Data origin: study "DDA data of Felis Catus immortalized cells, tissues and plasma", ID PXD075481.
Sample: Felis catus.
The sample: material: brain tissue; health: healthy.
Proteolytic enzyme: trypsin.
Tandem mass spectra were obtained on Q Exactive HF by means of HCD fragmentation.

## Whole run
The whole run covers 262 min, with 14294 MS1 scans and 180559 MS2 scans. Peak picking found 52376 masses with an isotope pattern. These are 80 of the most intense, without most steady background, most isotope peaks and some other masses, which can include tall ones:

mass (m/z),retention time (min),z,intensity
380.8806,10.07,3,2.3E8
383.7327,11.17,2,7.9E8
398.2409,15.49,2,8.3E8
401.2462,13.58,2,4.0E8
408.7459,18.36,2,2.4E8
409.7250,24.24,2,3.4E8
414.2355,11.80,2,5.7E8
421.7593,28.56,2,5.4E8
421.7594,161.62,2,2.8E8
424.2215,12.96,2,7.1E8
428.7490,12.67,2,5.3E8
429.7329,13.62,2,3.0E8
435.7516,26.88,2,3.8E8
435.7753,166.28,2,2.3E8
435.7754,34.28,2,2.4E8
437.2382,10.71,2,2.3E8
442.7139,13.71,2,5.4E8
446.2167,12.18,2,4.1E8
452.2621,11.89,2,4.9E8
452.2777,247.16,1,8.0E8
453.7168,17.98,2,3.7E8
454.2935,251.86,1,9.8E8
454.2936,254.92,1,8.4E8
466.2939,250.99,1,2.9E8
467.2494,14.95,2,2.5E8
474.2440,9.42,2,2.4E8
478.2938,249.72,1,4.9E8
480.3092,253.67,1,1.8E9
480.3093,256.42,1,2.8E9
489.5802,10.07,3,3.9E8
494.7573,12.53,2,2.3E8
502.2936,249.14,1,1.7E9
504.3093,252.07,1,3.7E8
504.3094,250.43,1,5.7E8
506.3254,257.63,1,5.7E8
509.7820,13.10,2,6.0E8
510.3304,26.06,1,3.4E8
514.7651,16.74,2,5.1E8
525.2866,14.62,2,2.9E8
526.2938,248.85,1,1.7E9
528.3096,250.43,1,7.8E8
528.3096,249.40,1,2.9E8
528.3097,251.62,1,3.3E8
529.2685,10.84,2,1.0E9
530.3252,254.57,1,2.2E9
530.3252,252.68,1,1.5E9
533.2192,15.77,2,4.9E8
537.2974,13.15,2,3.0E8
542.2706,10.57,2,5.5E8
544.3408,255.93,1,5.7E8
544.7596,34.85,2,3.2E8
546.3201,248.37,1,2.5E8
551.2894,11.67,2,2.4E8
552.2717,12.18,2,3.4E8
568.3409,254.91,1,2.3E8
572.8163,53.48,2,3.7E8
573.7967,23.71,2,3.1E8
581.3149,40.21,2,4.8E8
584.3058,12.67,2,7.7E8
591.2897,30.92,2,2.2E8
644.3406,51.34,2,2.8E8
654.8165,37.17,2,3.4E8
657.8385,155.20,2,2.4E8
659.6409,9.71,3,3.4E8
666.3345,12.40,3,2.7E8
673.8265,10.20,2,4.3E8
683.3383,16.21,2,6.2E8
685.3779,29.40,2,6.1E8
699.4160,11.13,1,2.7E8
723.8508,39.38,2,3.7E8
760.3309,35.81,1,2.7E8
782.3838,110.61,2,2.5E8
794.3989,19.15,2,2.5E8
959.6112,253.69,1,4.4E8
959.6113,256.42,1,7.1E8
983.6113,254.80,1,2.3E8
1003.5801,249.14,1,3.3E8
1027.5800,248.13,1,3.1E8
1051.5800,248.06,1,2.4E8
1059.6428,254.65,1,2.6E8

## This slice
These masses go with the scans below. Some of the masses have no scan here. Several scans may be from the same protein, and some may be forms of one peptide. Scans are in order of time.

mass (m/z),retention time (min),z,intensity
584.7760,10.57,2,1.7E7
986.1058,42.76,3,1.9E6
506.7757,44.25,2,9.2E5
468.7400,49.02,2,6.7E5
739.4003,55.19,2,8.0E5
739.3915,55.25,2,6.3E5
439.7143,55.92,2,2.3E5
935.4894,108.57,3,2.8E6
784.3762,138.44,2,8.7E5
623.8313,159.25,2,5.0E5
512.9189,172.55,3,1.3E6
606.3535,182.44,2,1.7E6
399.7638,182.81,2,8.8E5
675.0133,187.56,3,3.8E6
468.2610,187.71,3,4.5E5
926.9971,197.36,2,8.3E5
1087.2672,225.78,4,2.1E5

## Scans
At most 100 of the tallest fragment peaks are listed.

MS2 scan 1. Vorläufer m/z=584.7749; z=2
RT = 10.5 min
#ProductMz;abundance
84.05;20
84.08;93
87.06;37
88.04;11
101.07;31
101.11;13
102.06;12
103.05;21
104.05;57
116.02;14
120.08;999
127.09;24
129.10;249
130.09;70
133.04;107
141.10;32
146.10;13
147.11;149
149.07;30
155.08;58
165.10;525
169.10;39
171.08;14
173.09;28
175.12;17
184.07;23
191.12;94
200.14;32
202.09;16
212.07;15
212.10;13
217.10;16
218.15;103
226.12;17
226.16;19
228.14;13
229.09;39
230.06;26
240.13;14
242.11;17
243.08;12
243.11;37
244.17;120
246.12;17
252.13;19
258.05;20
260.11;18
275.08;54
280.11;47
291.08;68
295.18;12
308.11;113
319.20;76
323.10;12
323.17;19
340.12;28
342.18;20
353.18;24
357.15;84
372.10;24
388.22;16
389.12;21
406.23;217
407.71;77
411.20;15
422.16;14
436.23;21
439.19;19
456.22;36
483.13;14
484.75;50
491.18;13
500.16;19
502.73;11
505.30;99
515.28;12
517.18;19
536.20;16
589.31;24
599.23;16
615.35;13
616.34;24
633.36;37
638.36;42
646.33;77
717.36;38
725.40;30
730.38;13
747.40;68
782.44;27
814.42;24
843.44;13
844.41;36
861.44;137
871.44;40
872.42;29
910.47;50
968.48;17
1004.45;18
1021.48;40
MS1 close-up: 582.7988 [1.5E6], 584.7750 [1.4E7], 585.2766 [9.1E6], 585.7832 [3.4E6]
What each peak is: [(84.05, "imm(Q-NH3)"), (84.08, "imm(K-NH3)"), (87.06, "imm(N)"), (101.07, "imm(Q)"), (101.11, "imm(K)"), (120.08, "imm(F)"), (129.10, "y1-H2O"), (130.09, "y1-NH3"), (133.04, "imm(C(cam))"), (147.11, "y1"), (155.08, "int TA-H2O"), (173.09, "int TA"), (200.14, "y2-H2O"), (218.15, "y2"), (228.14, "int QV"), (229.09, "int NN"), (243.11, "int NQ"), (275.08, "int C[+57.0215]N"), (280.11, "a2"), (308.11, "b2"), (319.20, "y3"), (342.18, "int NQV"), (357.15, "int NNQ"), (388.22, "y4-H2O"), (389.12, "int C[+57.0215]NN"), (406.23, "y4"), (456.22, "int NNQV"), (502.73, "y9-NH3(2+)"), (505.30, "y5"), (517.18, "int C[+57.0215]NNQ"), (536.20, "b4"), (615.35, "y6-H2O"), (616.34, "y6-NH3"), (633.36, "y6"), (730.38, "y7-NH3"), (747.40, "y7"), (843.44, "y8-H2O"), (844.41, "y8-NH3"), (861.44, "y8"), (1004.45, "y9-NH3"), (1021.48, "y9")]
Candidate: FC[+57.0215]NNQVSTAK, probability 0.99
Source protein: Phospholipid-transporting ATPase (ATP8A1, A0ABI7YZ71)

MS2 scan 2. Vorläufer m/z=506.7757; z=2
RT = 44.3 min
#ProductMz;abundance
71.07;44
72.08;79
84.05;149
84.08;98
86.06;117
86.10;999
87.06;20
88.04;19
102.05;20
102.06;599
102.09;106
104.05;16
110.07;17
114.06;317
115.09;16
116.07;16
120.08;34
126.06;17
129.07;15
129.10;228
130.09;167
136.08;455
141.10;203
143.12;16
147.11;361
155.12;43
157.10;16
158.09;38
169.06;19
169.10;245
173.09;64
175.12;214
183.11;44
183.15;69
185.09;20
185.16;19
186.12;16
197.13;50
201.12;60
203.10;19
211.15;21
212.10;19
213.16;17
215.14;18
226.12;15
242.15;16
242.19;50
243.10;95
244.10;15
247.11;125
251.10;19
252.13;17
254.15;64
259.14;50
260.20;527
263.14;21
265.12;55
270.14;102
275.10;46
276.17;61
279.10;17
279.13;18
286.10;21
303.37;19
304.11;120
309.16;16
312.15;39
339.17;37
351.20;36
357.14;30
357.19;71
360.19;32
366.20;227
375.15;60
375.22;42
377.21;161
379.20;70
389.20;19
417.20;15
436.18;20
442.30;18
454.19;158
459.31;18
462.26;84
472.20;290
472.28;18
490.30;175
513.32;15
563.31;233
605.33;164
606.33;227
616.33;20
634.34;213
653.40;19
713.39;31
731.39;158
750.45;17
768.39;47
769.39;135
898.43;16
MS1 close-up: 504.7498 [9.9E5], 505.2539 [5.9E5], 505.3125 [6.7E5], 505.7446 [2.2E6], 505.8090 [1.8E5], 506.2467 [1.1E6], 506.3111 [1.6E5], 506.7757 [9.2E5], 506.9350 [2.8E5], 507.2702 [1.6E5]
What each peak is: [(84.05, "a1"), (84.08, "imm(K-NH3)"), (86.10, "imm(L/I)"), (88.04, "imm(D)"), (129.10, "y1-H2O"), (130.09, "y1-NH3"), (147.11, "y1"), (169.06, "b2"), (242.19, "y2-H2O"), (252.13, "int PAT-H2O"), (254.15, "a3"), (260.20, "y2"), (265.12, "b3-NH3"), (270.14, "int PAT"), (286.10, "int TSD-H2O"), (304.11, "int TSD"), (351.20, "a4"), (357.19, "y7-H2O(2+)"), (366.20, "y7(2+)"), (375.15, "int ATSD"), (375.22, "y3"), (379.20, "b4"), (417.20, "int TSDI"), (462.26, "y4"), (472.20, "int PATSD"), (563.31, "y5"), (616.33, "y6-H2O"), (634.34, "y6"), (713.39, "y7-H2O"), (731.39, "y7")]
Candidate: [-17.0265]-QGLPATSDIK, probability 0.99
Source protein: Phospholipid-transporting ATPase (ATP8A1, A0ABI7YZ71)

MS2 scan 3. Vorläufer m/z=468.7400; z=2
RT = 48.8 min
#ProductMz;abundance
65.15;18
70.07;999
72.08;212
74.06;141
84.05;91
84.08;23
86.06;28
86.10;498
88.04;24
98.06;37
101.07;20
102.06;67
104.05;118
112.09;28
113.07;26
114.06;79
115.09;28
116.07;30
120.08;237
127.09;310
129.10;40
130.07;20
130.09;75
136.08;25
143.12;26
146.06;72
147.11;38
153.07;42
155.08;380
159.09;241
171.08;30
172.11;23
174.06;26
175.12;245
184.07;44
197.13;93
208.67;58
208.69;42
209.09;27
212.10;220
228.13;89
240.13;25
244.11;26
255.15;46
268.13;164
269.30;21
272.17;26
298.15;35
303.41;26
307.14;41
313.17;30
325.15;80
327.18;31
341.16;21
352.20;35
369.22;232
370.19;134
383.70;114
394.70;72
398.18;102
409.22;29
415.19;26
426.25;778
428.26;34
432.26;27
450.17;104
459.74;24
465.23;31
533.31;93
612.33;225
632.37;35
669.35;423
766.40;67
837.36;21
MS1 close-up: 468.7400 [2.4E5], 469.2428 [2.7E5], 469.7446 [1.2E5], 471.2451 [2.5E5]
What each peak is: [(70.07, "imm(P)"), (86.06, "a1"), (112.09, "imm(R-NH3)"), (114.06, "b1"), (127.09, "int GP-CO"), (153.07, "b2-H2O"), (155.08, "int GP"), (159.09, "imm(W)"), (171.08, "b2"), (175.12, "y1"), (212.10, "int GPG"), (240.13, "a3"), (244.11, "int GW"), (255.15, "y2-NH3"), (268.13, "b3"), (272.17, "y2"), (298.15, "y5-NH3(2+)"), (307.14, "b4-H2O"), (325.15, "b4"), (352.20, "y3-NH3"), (369.22, "y3"), (383.70, "y7(2+)"), (398.18, "int GPGW"), (409.22, "y4-NH3"), (426.25, "y4"), (459.74, "precursor-H2O(2+)"), (612.33, "y5"), (669.35, "y6"), (766.40, "y7")]
Candidate: [+42.0106]-AGPGWGPPR, probability 0.99
Source protein: Serine/threonine-protein kinase ULK3 (ULK3, A0ABI8A0W4)

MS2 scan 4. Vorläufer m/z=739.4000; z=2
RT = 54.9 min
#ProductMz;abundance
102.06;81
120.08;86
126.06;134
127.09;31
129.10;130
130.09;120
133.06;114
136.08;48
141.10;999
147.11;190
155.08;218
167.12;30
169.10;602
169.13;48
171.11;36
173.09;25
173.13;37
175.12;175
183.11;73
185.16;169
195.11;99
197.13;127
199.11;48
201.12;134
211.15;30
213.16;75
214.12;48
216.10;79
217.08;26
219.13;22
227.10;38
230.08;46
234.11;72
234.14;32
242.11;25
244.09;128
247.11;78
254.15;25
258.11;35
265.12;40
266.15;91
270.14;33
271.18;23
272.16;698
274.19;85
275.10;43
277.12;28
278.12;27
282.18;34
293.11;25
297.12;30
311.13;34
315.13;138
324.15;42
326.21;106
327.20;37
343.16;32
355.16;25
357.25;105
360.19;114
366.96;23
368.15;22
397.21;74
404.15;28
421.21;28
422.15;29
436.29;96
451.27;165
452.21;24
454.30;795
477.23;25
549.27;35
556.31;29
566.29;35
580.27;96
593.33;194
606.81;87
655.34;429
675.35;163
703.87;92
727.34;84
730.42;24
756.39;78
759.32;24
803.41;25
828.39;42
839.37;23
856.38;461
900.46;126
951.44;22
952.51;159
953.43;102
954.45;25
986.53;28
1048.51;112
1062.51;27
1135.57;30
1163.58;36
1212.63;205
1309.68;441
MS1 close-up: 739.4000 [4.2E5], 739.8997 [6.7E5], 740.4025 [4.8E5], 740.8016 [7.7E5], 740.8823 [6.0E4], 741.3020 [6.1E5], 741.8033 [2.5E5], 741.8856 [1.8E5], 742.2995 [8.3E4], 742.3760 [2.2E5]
What each peak is: [(102.06, "imm(E)"), (120.08, "imm(F)"), (129.10, "y1-H2O"), (130.09, "y1-NH3"), (141.10, "a2"), (147.11, "y1"), (169.10, "b2"), (266.15, "b3"), (324.15, "int PPE"), (355.16, "int PEQ"), (357.25, "y3"), (421.21, "int PPPE"), (436.29, "y4-H2O"), (452.21, "int PPEQ"), (454.30, "y4"), (549.27, "int PPPEQ"), (580.27, "int PPEQQ"), (606.81, "y10(2+)"), (655.34, "y11(2+)"), (703.87, "y12(2+)"), (730.42, "y6"), (986.53, "y8"), (1212.63, "y10"), (1309.68, "y11")]
Candidate: APPPEQQFEPPLK, probability 0.90
Source protein: 2-aminoethanethiol dioxygenase (ADO, A0ABI7ZE12)

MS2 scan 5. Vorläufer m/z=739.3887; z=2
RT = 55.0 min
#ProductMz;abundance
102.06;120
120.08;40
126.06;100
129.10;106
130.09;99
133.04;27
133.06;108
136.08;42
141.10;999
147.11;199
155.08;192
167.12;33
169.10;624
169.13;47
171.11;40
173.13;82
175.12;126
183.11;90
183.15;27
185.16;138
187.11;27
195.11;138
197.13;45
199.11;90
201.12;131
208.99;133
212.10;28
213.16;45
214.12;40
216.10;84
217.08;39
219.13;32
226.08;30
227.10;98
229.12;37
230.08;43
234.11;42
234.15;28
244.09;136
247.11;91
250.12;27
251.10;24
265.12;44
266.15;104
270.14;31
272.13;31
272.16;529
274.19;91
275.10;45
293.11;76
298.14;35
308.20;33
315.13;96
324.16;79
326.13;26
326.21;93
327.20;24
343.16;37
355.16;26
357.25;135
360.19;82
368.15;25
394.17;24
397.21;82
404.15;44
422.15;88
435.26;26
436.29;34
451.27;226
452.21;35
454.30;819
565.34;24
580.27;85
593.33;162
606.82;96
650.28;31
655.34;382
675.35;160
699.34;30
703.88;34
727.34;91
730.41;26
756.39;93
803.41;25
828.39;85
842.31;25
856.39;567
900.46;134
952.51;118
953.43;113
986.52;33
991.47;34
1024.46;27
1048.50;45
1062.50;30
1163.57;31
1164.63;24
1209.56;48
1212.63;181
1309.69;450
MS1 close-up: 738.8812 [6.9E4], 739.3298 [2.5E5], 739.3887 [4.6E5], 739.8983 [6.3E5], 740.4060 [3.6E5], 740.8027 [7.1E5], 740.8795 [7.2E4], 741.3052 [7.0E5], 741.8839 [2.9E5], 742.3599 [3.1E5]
The same precursor as scan 4 and at about the same time. Shared peaks include that scan's y4, y6, y8, y10, y10(2+), y11, y11(2+) and y12(2+).
What each peak is: [(102.06, "imm(E)"), (120.08, "imm(F)"), (129.10, "y1-H2O"), (130.09, "y1-NH3"), (141.10, "a2"), (147.11, "y1"), (169.10, "b2"), (266.15, "b3"), (308.20, "int PPL"), (324.16, "int PPE"), (355.16, "int PEQ"), (357.25, "y3"), (436.29, "y4-H2O"), (452.21, "int PPEQ"), (454.30, "y4"), (565.34, "y5-H2O"), (580.27, "int PPEQQ"), (606.82, "y10(2+)"), (655.34, "y11(2+)"), (703.88, "y12(2+)"), (727.34, "int PPEQQF"), (730.41, "y6"), (986.52, "y8"), (1212.63, "y10"), (1309.69, "y11")]
Candidate: APPPEQQFEPPLK, probability 0.99
Source protein: 2-aminoethanethiol dioxygenase (ADO, A0ABI7ZE12)

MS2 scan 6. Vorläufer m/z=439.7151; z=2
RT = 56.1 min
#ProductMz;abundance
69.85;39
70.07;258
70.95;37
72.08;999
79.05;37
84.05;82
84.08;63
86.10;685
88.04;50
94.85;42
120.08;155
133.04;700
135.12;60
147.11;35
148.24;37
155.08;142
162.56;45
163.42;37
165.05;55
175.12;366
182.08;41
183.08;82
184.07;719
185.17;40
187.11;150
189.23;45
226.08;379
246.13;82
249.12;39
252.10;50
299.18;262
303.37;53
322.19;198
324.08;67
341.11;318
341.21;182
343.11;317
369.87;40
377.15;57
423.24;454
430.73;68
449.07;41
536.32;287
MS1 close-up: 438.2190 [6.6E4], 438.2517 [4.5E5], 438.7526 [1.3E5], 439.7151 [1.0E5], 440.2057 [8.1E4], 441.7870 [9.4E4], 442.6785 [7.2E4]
What each peak is: [(84.05, "a1"), (86.10, "imm(L/I)"), (120.08, "imm(F)"), (133.04, "imm(C(cam))"), (155.08, "a2"), (175.12, "y1"), (183.08, "b2"), (322.19, "y2"), (343.11, "b3"), (423.24, "y3"), (536.32, "y4")]
Candidate: [-17.0265]-QAC[+57.0215]LTFR, probability 0.99
Source protein: 2-aminoethanethiol dioxygenase (ADO, A0ABI7ZE12)

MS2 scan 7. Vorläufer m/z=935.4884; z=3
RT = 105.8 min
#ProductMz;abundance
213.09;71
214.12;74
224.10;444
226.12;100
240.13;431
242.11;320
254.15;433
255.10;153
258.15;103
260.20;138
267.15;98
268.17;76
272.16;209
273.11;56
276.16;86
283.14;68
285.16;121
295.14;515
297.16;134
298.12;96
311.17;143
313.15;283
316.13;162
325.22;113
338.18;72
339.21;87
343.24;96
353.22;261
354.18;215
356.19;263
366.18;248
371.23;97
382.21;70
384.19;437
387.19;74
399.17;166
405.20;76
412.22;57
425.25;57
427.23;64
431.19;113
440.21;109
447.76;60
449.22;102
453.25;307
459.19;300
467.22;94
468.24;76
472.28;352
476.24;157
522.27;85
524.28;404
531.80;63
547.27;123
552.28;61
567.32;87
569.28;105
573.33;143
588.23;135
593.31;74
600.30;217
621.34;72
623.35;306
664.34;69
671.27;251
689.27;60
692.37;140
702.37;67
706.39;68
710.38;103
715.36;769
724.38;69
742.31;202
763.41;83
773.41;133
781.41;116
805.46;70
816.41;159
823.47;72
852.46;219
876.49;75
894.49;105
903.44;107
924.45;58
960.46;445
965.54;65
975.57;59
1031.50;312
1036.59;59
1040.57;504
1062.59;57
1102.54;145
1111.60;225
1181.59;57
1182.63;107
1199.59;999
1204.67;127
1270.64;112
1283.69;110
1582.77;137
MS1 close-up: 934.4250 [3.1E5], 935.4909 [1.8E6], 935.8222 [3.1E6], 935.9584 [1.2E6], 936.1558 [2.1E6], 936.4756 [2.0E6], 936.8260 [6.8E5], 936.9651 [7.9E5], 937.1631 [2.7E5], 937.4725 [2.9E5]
What each peak is: [(214.12, "int AAA"), (224.10, "int PGS-H2O"), (226.12, "int PAG"), (240.13, "int AAP"), (242.11, "int PGS"), (254.15, "b3-H2O"), (258.15, "y2-H2O"), (268.17, "int VPA"), (272.16, "b3"), (276.16, "y2"), (283.14, "int PAGG"), (285.16, "int GGAV"), (297.16, "int AAPG"), (311.17, "int AAPA"), (313.15, "int APGS"), (343.24, "a4"), (353.22, "b4-H2O"), (354.18, "int PAGGA"), (371.23, "b4"), (384.19, "int PGSAA"), (387.19, "y3-H2O"), (405.20, "y3"), (453.25, "int PAGGAV"), (476.24, "y4"), (547.27, "y5"), (600.30, "y13(2+)"), (706.39, "b9-H2O"), (715.36, "y7"), (805.46, "b10-H2O"), (816.41, "y8"), (823.47, "b10"), (876.49, "b11-H2O"), (903.44, "y9"), (960.46, "y10"), (975.57, "b12-H2O"), (1031.50, "y11"), (1062.59, "b13-H2O"), (1102.54, "y12"), (1181.59, "y13-H2O"), (1199.59, "y13"), (1204.67, "b15-H2O"), (1270.64, "y14"), (1582.77, "y18")]
Candidate: LASVPAGGAVAVSAAPGSAAPAAGSTPAAAEEK, probability 0.99
Source protein: Large ribosomal subunit protein P2 (RPLP2, A0ABI7W5G5)

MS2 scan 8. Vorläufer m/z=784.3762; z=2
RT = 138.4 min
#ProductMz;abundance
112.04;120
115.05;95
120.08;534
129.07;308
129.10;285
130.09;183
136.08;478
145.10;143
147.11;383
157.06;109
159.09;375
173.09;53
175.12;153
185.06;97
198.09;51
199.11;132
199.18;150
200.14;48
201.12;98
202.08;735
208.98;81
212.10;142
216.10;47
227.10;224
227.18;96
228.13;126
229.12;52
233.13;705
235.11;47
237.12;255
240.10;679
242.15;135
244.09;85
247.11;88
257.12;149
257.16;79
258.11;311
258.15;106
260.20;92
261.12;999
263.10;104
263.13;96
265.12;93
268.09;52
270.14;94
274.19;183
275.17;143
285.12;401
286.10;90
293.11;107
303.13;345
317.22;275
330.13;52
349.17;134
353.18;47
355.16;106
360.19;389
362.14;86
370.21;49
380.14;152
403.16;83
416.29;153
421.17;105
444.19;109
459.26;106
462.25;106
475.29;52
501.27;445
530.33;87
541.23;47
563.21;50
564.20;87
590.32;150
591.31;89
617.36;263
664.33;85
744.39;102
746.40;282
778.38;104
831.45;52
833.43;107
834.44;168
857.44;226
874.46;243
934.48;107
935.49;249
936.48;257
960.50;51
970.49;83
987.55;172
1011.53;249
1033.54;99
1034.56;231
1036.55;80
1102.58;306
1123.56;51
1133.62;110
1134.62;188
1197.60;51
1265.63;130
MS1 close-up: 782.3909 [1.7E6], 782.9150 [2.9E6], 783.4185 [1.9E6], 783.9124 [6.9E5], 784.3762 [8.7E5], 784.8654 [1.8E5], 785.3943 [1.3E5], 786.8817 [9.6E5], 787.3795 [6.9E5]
What each peak is: [(129.10, "y1-H2O"), (130.09, "y1-NH3"), (136.08, "imm(Y)"), (147.11, "y1"), (185.06, "b2-NH3"), (202.08, "b2"), (260.20, "y2"), (285.12, "b3-H2O"), (286.10, "b3-NH3"), (303.13, "b3"), (317.22, "y3"), (362.14, "int TYD-H2O"), (380.14, "int TYD"), (416.29, "y4"), (530.33, "y5"), (563.21, "b5-H2O"), (564.20, "b5-NH3"), (617.36, "y6"), (746.40, "y7"), (857.44, "y8-NH3"), (874.46, "y8"), (987.55, "y9"), (1102.58, "y10"), (1265.63, "y11")]
Candidate: SNTYDLQESNVGLK, probability 0.99
Source protein: Septin-type G domain-containing protein (SEPTIN6, A0ABI7VUJ0)
Likely co-fragmented peptide: TAPYVVTGSVDQTVK/2 at m/z 782.91, with b2 173.09, b3 270.14, y4 475.29, y8 833.43, y9 934.48

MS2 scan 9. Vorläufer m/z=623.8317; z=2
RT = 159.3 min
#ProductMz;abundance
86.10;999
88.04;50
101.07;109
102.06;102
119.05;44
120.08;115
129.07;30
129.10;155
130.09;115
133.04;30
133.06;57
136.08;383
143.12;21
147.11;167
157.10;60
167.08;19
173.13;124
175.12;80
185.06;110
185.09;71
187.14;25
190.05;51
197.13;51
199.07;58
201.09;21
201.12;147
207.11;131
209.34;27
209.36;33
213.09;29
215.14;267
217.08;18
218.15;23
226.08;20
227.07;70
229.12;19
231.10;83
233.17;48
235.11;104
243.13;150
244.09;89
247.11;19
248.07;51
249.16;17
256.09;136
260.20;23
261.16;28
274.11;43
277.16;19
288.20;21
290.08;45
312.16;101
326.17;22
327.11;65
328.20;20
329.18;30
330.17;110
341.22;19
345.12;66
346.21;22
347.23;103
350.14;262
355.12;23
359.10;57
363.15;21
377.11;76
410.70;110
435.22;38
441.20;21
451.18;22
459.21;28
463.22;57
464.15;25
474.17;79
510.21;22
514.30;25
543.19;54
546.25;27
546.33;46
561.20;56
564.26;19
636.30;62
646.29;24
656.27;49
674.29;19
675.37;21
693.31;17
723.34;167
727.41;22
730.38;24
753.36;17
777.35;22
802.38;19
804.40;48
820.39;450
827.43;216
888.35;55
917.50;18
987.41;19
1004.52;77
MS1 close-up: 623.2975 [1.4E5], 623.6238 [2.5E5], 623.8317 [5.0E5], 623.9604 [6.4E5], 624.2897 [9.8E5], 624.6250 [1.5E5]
What each peak is: [(86.10, "imm(L/I)"), (101.07, "imm(Q)"), (102.06, "imm(E)"), (129.10, "y1-H2O"), (130.09, "y1-NH3"), (147.11, "y1"), (201.12, "y2-NH3"), (215.14, "a2"), (218.15, "y2"), (243.13, "b2"), (312.16, "b3-H2O"), (328.20, "y3-H2O"), (329.18, "y3-NH3"), (330.17, "b3"), (346.21, "y3"), (459.21, "int ESLE"), (546.33, "y5"), (675.37, "y6"), (802.38, "b7"), (804.40, "y7"), (917.50, "y8"), (1004.52, "y9")]
Candidate: LESLEETVQAK, probability 0.99
Source protein: Coronin (CORO1A, A0ABI7ZW80)
Likely co-fragmented peptide: YADLTEDQLPSC[+57.0215]ESLK/3 at m/z 623.63, with b2 235.11, y2 260.20, y3 347.23, b3 350.14, b4 463.22, y5 636.30, b6 693.31, y6 723.34, y7 820.39

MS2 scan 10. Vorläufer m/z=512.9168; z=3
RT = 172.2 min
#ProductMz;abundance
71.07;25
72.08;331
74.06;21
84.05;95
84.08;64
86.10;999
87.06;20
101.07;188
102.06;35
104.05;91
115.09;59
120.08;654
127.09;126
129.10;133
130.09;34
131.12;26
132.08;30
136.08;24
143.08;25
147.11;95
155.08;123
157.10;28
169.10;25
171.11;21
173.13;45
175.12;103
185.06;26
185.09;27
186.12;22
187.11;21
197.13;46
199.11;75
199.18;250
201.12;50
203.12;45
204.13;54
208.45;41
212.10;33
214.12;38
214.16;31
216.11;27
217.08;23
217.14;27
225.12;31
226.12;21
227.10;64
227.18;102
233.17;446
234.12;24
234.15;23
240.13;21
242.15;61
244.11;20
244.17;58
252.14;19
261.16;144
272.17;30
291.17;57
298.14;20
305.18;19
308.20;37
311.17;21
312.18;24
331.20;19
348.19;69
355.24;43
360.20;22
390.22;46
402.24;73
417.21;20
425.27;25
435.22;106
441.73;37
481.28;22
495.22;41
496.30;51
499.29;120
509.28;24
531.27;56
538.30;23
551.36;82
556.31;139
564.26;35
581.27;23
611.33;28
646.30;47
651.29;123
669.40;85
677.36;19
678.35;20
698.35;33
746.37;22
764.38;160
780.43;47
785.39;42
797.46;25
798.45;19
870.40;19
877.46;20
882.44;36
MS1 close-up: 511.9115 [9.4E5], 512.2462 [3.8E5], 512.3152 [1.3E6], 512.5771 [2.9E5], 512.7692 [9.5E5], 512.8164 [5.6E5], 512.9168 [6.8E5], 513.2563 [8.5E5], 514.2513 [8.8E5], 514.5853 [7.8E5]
What each peak is: [(74.06, "imm(T)"), (84.05, "imm(E-H2O)"), (86.10, "imm(L/I)"), (102.06, "imm(E)"), (115.09, "a2"), (143.08, "b2"), (175.12, "y1"), (240.13, "b3"), (298.14, "int APE"), (312.18, "y2"), (425.27, "y3"), (441.73, "y8(2+)"), (496.30, "y4"), (611.33, "y5"), (698.35, "y6"), (785.39, "y7"), (882.44, "y8")]
Candidate: AAPEAGGTPSSDAIHR, probability 0.99
Source protein: Coronin (CORO1A, A0ABI7ZW80)
Likely co-fragmented peptide: FLLSESGSGK/2 at m/z 512.77, with y1 147.11, y2 204.13, b2 261.16, y3 291.17, y4 348.19, y5 435.22, y6 564.26, y7 651.29, y8 764.38, y9 877.46

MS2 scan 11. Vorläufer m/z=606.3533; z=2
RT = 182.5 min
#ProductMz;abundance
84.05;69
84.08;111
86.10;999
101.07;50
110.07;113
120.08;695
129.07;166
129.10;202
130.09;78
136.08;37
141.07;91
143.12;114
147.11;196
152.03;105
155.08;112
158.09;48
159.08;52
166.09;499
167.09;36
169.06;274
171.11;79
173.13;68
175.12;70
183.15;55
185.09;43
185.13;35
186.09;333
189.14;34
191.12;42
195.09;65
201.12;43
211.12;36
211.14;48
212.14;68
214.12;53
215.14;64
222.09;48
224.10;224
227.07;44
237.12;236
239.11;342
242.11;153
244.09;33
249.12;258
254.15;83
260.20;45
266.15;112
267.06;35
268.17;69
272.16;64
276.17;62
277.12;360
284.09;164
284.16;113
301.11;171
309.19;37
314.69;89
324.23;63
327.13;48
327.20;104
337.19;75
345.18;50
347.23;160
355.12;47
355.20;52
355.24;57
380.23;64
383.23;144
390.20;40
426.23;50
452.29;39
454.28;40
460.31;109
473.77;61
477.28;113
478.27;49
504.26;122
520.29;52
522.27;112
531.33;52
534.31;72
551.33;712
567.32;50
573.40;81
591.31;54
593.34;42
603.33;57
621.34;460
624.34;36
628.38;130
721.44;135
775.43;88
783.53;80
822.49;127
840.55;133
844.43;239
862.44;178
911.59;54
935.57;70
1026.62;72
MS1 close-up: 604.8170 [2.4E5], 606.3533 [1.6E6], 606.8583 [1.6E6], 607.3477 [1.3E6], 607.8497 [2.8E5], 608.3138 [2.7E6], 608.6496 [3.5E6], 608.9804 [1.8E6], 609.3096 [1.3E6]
What each peak is: [(84.05, "imm(Q-NH3)"), (84.08, "imm(K-NH3)"), (86.10, "imm(L/I)"), (101.07, "imm(Q)"), (129.10, "y1-H2O"), (130.09, "y1-NH3"), (147.11, "y1"), (158.09, "a2"), (169.06, "b2-NH3"), (186.09, "b2"), (244.09, "int DAG"), (260.20, "y2"), (268.17, "int GPL"), (284.09, "b3-NH3"), (301.11, "b3"), (324.23, "int PLL"), (347.23, "y3"), (355.12, "b4-NH3"), (460.31, "y4"), (573.40, "y5"), (783.53, "y7"), (840.55, "y8"), (911.59, "y9"), (1026.62, "y10")]
Candidate: GQDAGPLLISLK, probability 0.99
Source protein: Coronin (CORO1A, A0ABI7ZW80)

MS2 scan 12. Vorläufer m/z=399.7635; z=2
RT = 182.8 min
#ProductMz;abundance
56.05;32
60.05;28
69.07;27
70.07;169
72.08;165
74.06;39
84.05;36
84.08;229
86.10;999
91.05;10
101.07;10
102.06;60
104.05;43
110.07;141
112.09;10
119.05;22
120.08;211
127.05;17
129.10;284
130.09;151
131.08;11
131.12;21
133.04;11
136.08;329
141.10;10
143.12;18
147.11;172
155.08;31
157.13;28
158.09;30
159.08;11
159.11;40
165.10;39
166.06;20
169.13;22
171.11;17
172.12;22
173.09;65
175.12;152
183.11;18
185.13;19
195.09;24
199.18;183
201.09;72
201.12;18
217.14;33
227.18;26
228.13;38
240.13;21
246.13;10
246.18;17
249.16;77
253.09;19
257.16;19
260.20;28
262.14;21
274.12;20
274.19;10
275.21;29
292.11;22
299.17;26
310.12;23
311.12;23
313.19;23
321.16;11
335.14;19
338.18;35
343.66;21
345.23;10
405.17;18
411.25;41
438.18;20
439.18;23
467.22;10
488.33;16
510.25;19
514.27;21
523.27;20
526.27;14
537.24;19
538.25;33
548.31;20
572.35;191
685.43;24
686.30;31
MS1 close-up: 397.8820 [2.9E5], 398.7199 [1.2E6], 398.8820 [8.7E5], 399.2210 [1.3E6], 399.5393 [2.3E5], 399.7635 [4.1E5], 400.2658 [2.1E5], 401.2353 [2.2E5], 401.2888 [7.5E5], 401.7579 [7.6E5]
What each peak is: [(72.08, "imm(V)"), (86.10, "imm(L/I)"), (112.09, "imm(R-NH3)"), (158.09, "y1-NH3"), (175.12, "y1"), (199.18, "a2"), (227.18, "b2"), (228.13, "int LGG"), (257.16, "y2-NH3"), (274.19, "y2"), (299.17, "int GGLA"), (345.23, "y3"), (572.35, "y6"), (685.43, "y7")]
Candidate: LLGGLAVR, probability 0.95
Source protein: Small ribosomal subunit protein uS3 (RPS3, A0ABI7ZXA7)

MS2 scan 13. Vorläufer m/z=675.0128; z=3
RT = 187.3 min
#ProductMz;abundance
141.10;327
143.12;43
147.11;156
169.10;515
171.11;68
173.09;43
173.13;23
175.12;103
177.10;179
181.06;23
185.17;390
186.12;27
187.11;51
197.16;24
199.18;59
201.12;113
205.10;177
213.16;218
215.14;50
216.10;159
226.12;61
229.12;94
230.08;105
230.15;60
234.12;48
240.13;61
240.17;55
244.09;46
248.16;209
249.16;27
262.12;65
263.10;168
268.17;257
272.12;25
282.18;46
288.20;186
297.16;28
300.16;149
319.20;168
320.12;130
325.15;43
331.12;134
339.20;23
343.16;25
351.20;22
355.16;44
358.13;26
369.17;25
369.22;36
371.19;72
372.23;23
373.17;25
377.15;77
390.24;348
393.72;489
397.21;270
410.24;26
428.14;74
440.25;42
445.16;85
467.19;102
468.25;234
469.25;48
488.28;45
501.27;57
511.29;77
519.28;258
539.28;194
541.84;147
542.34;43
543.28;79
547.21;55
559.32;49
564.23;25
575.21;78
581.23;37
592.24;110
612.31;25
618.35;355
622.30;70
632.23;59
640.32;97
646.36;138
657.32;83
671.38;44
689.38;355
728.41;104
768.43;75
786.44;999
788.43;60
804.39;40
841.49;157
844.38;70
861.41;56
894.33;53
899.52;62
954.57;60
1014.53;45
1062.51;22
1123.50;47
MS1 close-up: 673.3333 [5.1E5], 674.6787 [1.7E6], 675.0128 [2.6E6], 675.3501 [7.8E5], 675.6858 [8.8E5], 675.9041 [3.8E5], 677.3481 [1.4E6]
What each peak is: none made
Candidate: unidentified

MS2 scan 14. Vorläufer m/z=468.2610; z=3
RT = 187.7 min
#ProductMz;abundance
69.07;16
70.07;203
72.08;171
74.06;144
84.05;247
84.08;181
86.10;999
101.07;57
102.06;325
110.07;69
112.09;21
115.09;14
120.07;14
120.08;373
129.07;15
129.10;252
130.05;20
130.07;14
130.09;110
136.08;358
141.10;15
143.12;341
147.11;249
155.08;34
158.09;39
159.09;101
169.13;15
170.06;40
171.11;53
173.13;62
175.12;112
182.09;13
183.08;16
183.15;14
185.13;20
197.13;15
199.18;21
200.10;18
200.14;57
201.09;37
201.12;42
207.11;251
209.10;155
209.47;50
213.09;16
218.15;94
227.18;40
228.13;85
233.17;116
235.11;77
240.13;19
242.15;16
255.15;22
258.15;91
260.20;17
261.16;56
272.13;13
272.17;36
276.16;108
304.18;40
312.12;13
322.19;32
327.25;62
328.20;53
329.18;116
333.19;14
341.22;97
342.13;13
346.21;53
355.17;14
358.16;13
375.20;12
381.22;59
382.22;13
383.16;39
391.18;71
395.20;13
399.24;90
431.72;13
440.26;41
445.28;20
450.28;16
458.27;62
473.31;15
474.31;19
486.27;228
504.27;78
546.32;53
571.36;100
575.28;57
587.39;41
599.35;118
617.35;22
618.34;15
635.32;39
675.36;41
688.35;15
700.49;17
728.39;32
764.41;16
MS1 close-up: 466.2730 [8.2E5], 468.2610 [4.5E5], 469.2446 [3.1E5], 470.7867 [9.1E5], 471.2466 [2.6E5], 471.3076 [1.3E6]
Relative to scan 9, this peptide measures about 156.11 Da heavier. The peaks in common include scan 9's y1, y2, y3, y5 and y6. Moved by the same mass: that scan's b2 to 399.24 (b3 here), b3 to 486.27 (b4 here).
What each peak is: [(72.08, "imm(V)"), (74.06, "y1(2+)"), (84.05, "imm(E-H2O)"), (84.08, "imm(K-NH3)"), (86.10, "imm(L/I)"), (101.07, "imm(Q)"), (102.06, "imm(E)"), (112.09, "imm(R-NH3)"), (129.10, "y1-H2O"), (130.09, "y1-NH3"), (147.11, "y1"), (200.14, "y2-H2O"), (201.12, "y2-NH3"), (218.15, "y2"), (328.20, "y3-H2O"), (329.18, "y3-NH3"), (346.21, "y3"), (381.22, "b3-H2O"), (399.24, "b3"), (445.28, "y4"), (458.27, "a4"), (486.27, "b4"), (546.32, "y5"), (571.36, "a5"), (599.35, "b5"), (675.36, "y6"), (728.39, "b6")]
Candidate: RLESLEETVQAK, probability 0.99
Source protein: Coronin (CORO1A, A0ABI7ZW80)

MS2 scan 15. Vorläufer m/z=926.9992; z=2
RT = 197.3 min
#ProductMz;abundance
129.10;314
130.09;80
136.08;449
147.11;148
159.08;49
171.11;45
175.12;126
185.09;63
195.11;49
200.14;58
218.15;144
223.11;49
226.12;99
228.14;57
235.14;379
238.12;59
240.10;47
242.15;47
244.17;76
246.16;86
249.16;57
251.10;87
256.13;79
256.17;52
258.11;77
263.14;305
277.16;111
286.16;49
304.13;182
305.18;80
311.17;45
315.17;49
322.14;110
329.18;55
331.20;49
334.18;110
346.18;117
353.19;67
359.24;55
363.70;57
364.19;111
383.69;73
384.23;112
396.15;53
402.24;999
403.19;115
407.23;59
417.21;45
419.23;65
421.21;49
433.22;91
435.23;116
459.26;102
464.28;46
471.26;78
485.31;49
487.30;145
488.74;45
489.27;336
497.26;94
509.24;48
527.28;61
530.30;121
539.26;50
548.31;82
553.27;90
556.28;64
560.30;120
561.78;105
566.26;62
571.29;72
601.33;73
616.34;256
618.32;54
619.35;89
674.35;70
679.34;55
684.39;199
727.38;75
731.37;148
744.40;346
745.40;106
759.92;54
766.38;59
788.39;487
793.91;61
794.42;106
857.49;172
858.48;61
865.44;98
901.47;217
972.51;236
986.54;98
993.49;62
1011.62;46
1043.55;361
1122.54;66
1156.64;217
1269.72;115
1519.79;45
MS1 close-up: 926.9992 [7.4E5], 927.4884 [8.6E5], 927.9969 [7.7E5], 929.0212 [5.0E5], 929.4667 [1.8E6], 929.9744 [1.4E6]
What each peak is: [(129.10, "y1-H2O"), (130.09, "y1-NH3"), (136.08, "imm(Y)"), (147.11, "y1"), (159.08, "int AS"), (171.11, "int VA"), (185.09, "int SP"), (200.14, "y2-H2O"), (218.15, "y2"), (223.11, "int SY-CO"), (228.14, "int LGG"), (235.14, "a2"), (238.12, "int ASP-H2O"), (242.15, "int ALG"), (249.16, "int YL-CO"), (251.10, "int SY"), (256.13, "int ASP"), (256.17, "int LAA"), (263.14, "b2"), (277.16, "int YL"), (304.13, "int ASY-H2O"), (305.18, "y3"), (322.14, "int ASY"), (334.18, "b3"), (346.18, "int SYL-H2O"), (364.19, "int SYL"), (384.23, "y4-H2O"), (402.24, "y4"), (421.21, "b4"), (435.23, "int ASYL"), (471.26, "y5-H2O"), (489.27, "y5"), (560.30, "y6"), (566.26, "b5-H2O"), (674.35, "y7"), (679.34, "b6-H2O"), (731.37, "y8"), (788.39, "y9"), (901.47, "y10"), (972.51, "y11"), (1043.55, "y12"), (1156.64, "y13"), (1269.72, "y14")]
Candidate: YVASYLLAALGGNASPSAK, probability 0.99
Source protein: Large ribosomal subunit protein P2 (RPLP2, A0ABI7W5G5)

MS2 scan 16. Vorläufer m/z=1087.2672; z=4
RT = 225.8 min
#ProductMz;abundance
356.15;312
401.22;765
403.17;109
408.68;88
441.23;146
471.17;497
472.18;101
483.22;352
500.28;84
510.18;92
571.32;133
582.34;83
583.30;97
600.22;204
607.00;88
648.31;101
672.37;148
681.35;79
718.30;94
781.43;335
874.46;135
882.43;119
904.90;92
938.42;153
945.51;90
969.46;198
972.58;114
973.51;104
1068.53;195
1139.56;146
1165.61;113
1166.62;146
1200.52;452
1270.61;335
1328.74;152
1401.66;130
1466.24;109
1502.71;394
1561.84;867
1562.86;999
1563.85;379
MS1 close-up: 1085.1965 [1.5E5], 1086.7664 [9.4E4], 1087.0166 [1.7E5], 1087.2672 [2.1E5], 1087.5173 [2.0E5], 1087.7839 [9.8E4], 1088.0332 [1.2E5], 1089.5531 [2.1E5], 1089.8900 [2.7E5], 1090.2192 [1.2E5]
What each peak is: [(401.22, "y3"), (500.28, "y4"), (571.32, "y5"), (672.37, "y6"), (969.46, "y8"), (1068.53, "y9"), (1139.56, "y10"), (1270.61, "y11"), (1401.66, "y12"), (1502.71, "y13")]
Candidate: TFSDSSLLENLQNNHPTAPIIC[+57.0215]EFLTMMAVC[+57.0215]HTAVPER via the M+2 peak, probability 0.20 or TFSDSSLLENLQNN[+0.9840]HPTAPIIC[+57.0215]EFLTMMAVC[+57.0215]HTAVPER via the M+1 peak, probability 0.20 or TFSDSSLLENLQN[+0.9840]NHPTAPIIC[+57.0215]EFLTMMAVC[+57.0215]HTAVPER via the M+1 peak, probability 0.20 or TFSDSSLLEN[+0.9840]LQNNHPTAPIIC[+57.0215]EFLTMMAVC[+57.0215]HTAVPER via the M+1 peak, probability 0.20 or something else, probability 0.20
Deamidation and a 13C precursor both add about 1 Da.
Source protein: Phospholipid-transporting ATPase (ATP8A1, A0ABI7YZ71)

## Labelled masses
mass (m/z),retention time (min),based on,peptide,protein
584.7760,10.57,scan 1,FC[+57.0215]NNQVSTAK,ATP8A1
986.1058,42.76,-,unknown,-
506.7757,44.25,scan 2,[-17.0265]-QGLPATSDIK,ATP8A1
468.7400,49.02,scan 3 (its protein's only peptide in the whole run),[+42.0106]-AGPGWGPPR,ULK3 (rests on one peptide)
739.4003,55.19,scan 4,APPPEQQFEPPLK,ADO
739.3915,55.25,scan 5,APPPEQQFEPPLK,ADO
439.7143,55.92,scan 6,[-17.0265]-QAC[+57.0215]LTFR,ADO
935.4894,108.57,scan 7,LASVPAGGAVAVSAAPGSAAPAAGSTPAAAEEK,RPLP2
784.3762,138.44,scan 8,SNTYDLQESNVGLK,SEPTIN6
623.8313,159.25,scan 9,LESLEETVQAK,CORO1A
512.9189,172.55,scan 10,AAPEAGGTPSSDAIHR,CORO1A
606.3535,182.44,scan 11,GQDAGPLLISLK,CORO1A
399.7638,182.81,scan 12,LLGGLAVR,RPS3
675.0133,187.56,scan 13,unknown,-
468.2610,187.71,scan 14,RLESLEETVQAK,CORO1A
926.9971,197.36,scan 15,YVASYLLAALGGNASPSAK,RPLP2
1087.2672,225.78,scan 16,TFSDSSLLENLQNNHPTAPIIC[+57.0215]EFLTMMAVC[+57.0215]HTAVPER via the M+2 peak (uncertain),ATP8A1

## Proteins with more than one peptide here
- Scans 1, 2 and 16: 3 peptides of Phospholipid-transporting ATPase (ATP8A1, A0ABI7YZ71). These scans cover residues 49-58, 198-207 and 457-494 of its 1164 residues.
- Scans 4, 5 and 6: 2 peptides of 2-aminoethanethiol dioxygenase (ADO, A0ABI7ZE12). These scans cover residues 16-22 and 146-158 of its 270 residues.
- Scans 7 and 15: 2 peptides of Large ribosomal subunit protein P2 (RPLP2, A0ABI7W5G5). These scans cover residues 3-21 and 62-94 of its 115 residues.
- Scans 9, 10, 11 and 14: 4 peptides of Coronin (CORO1A, A0ABI7ZW80). These scans cover residues 395-406, 430-445 and 463-474 of its 474 residues.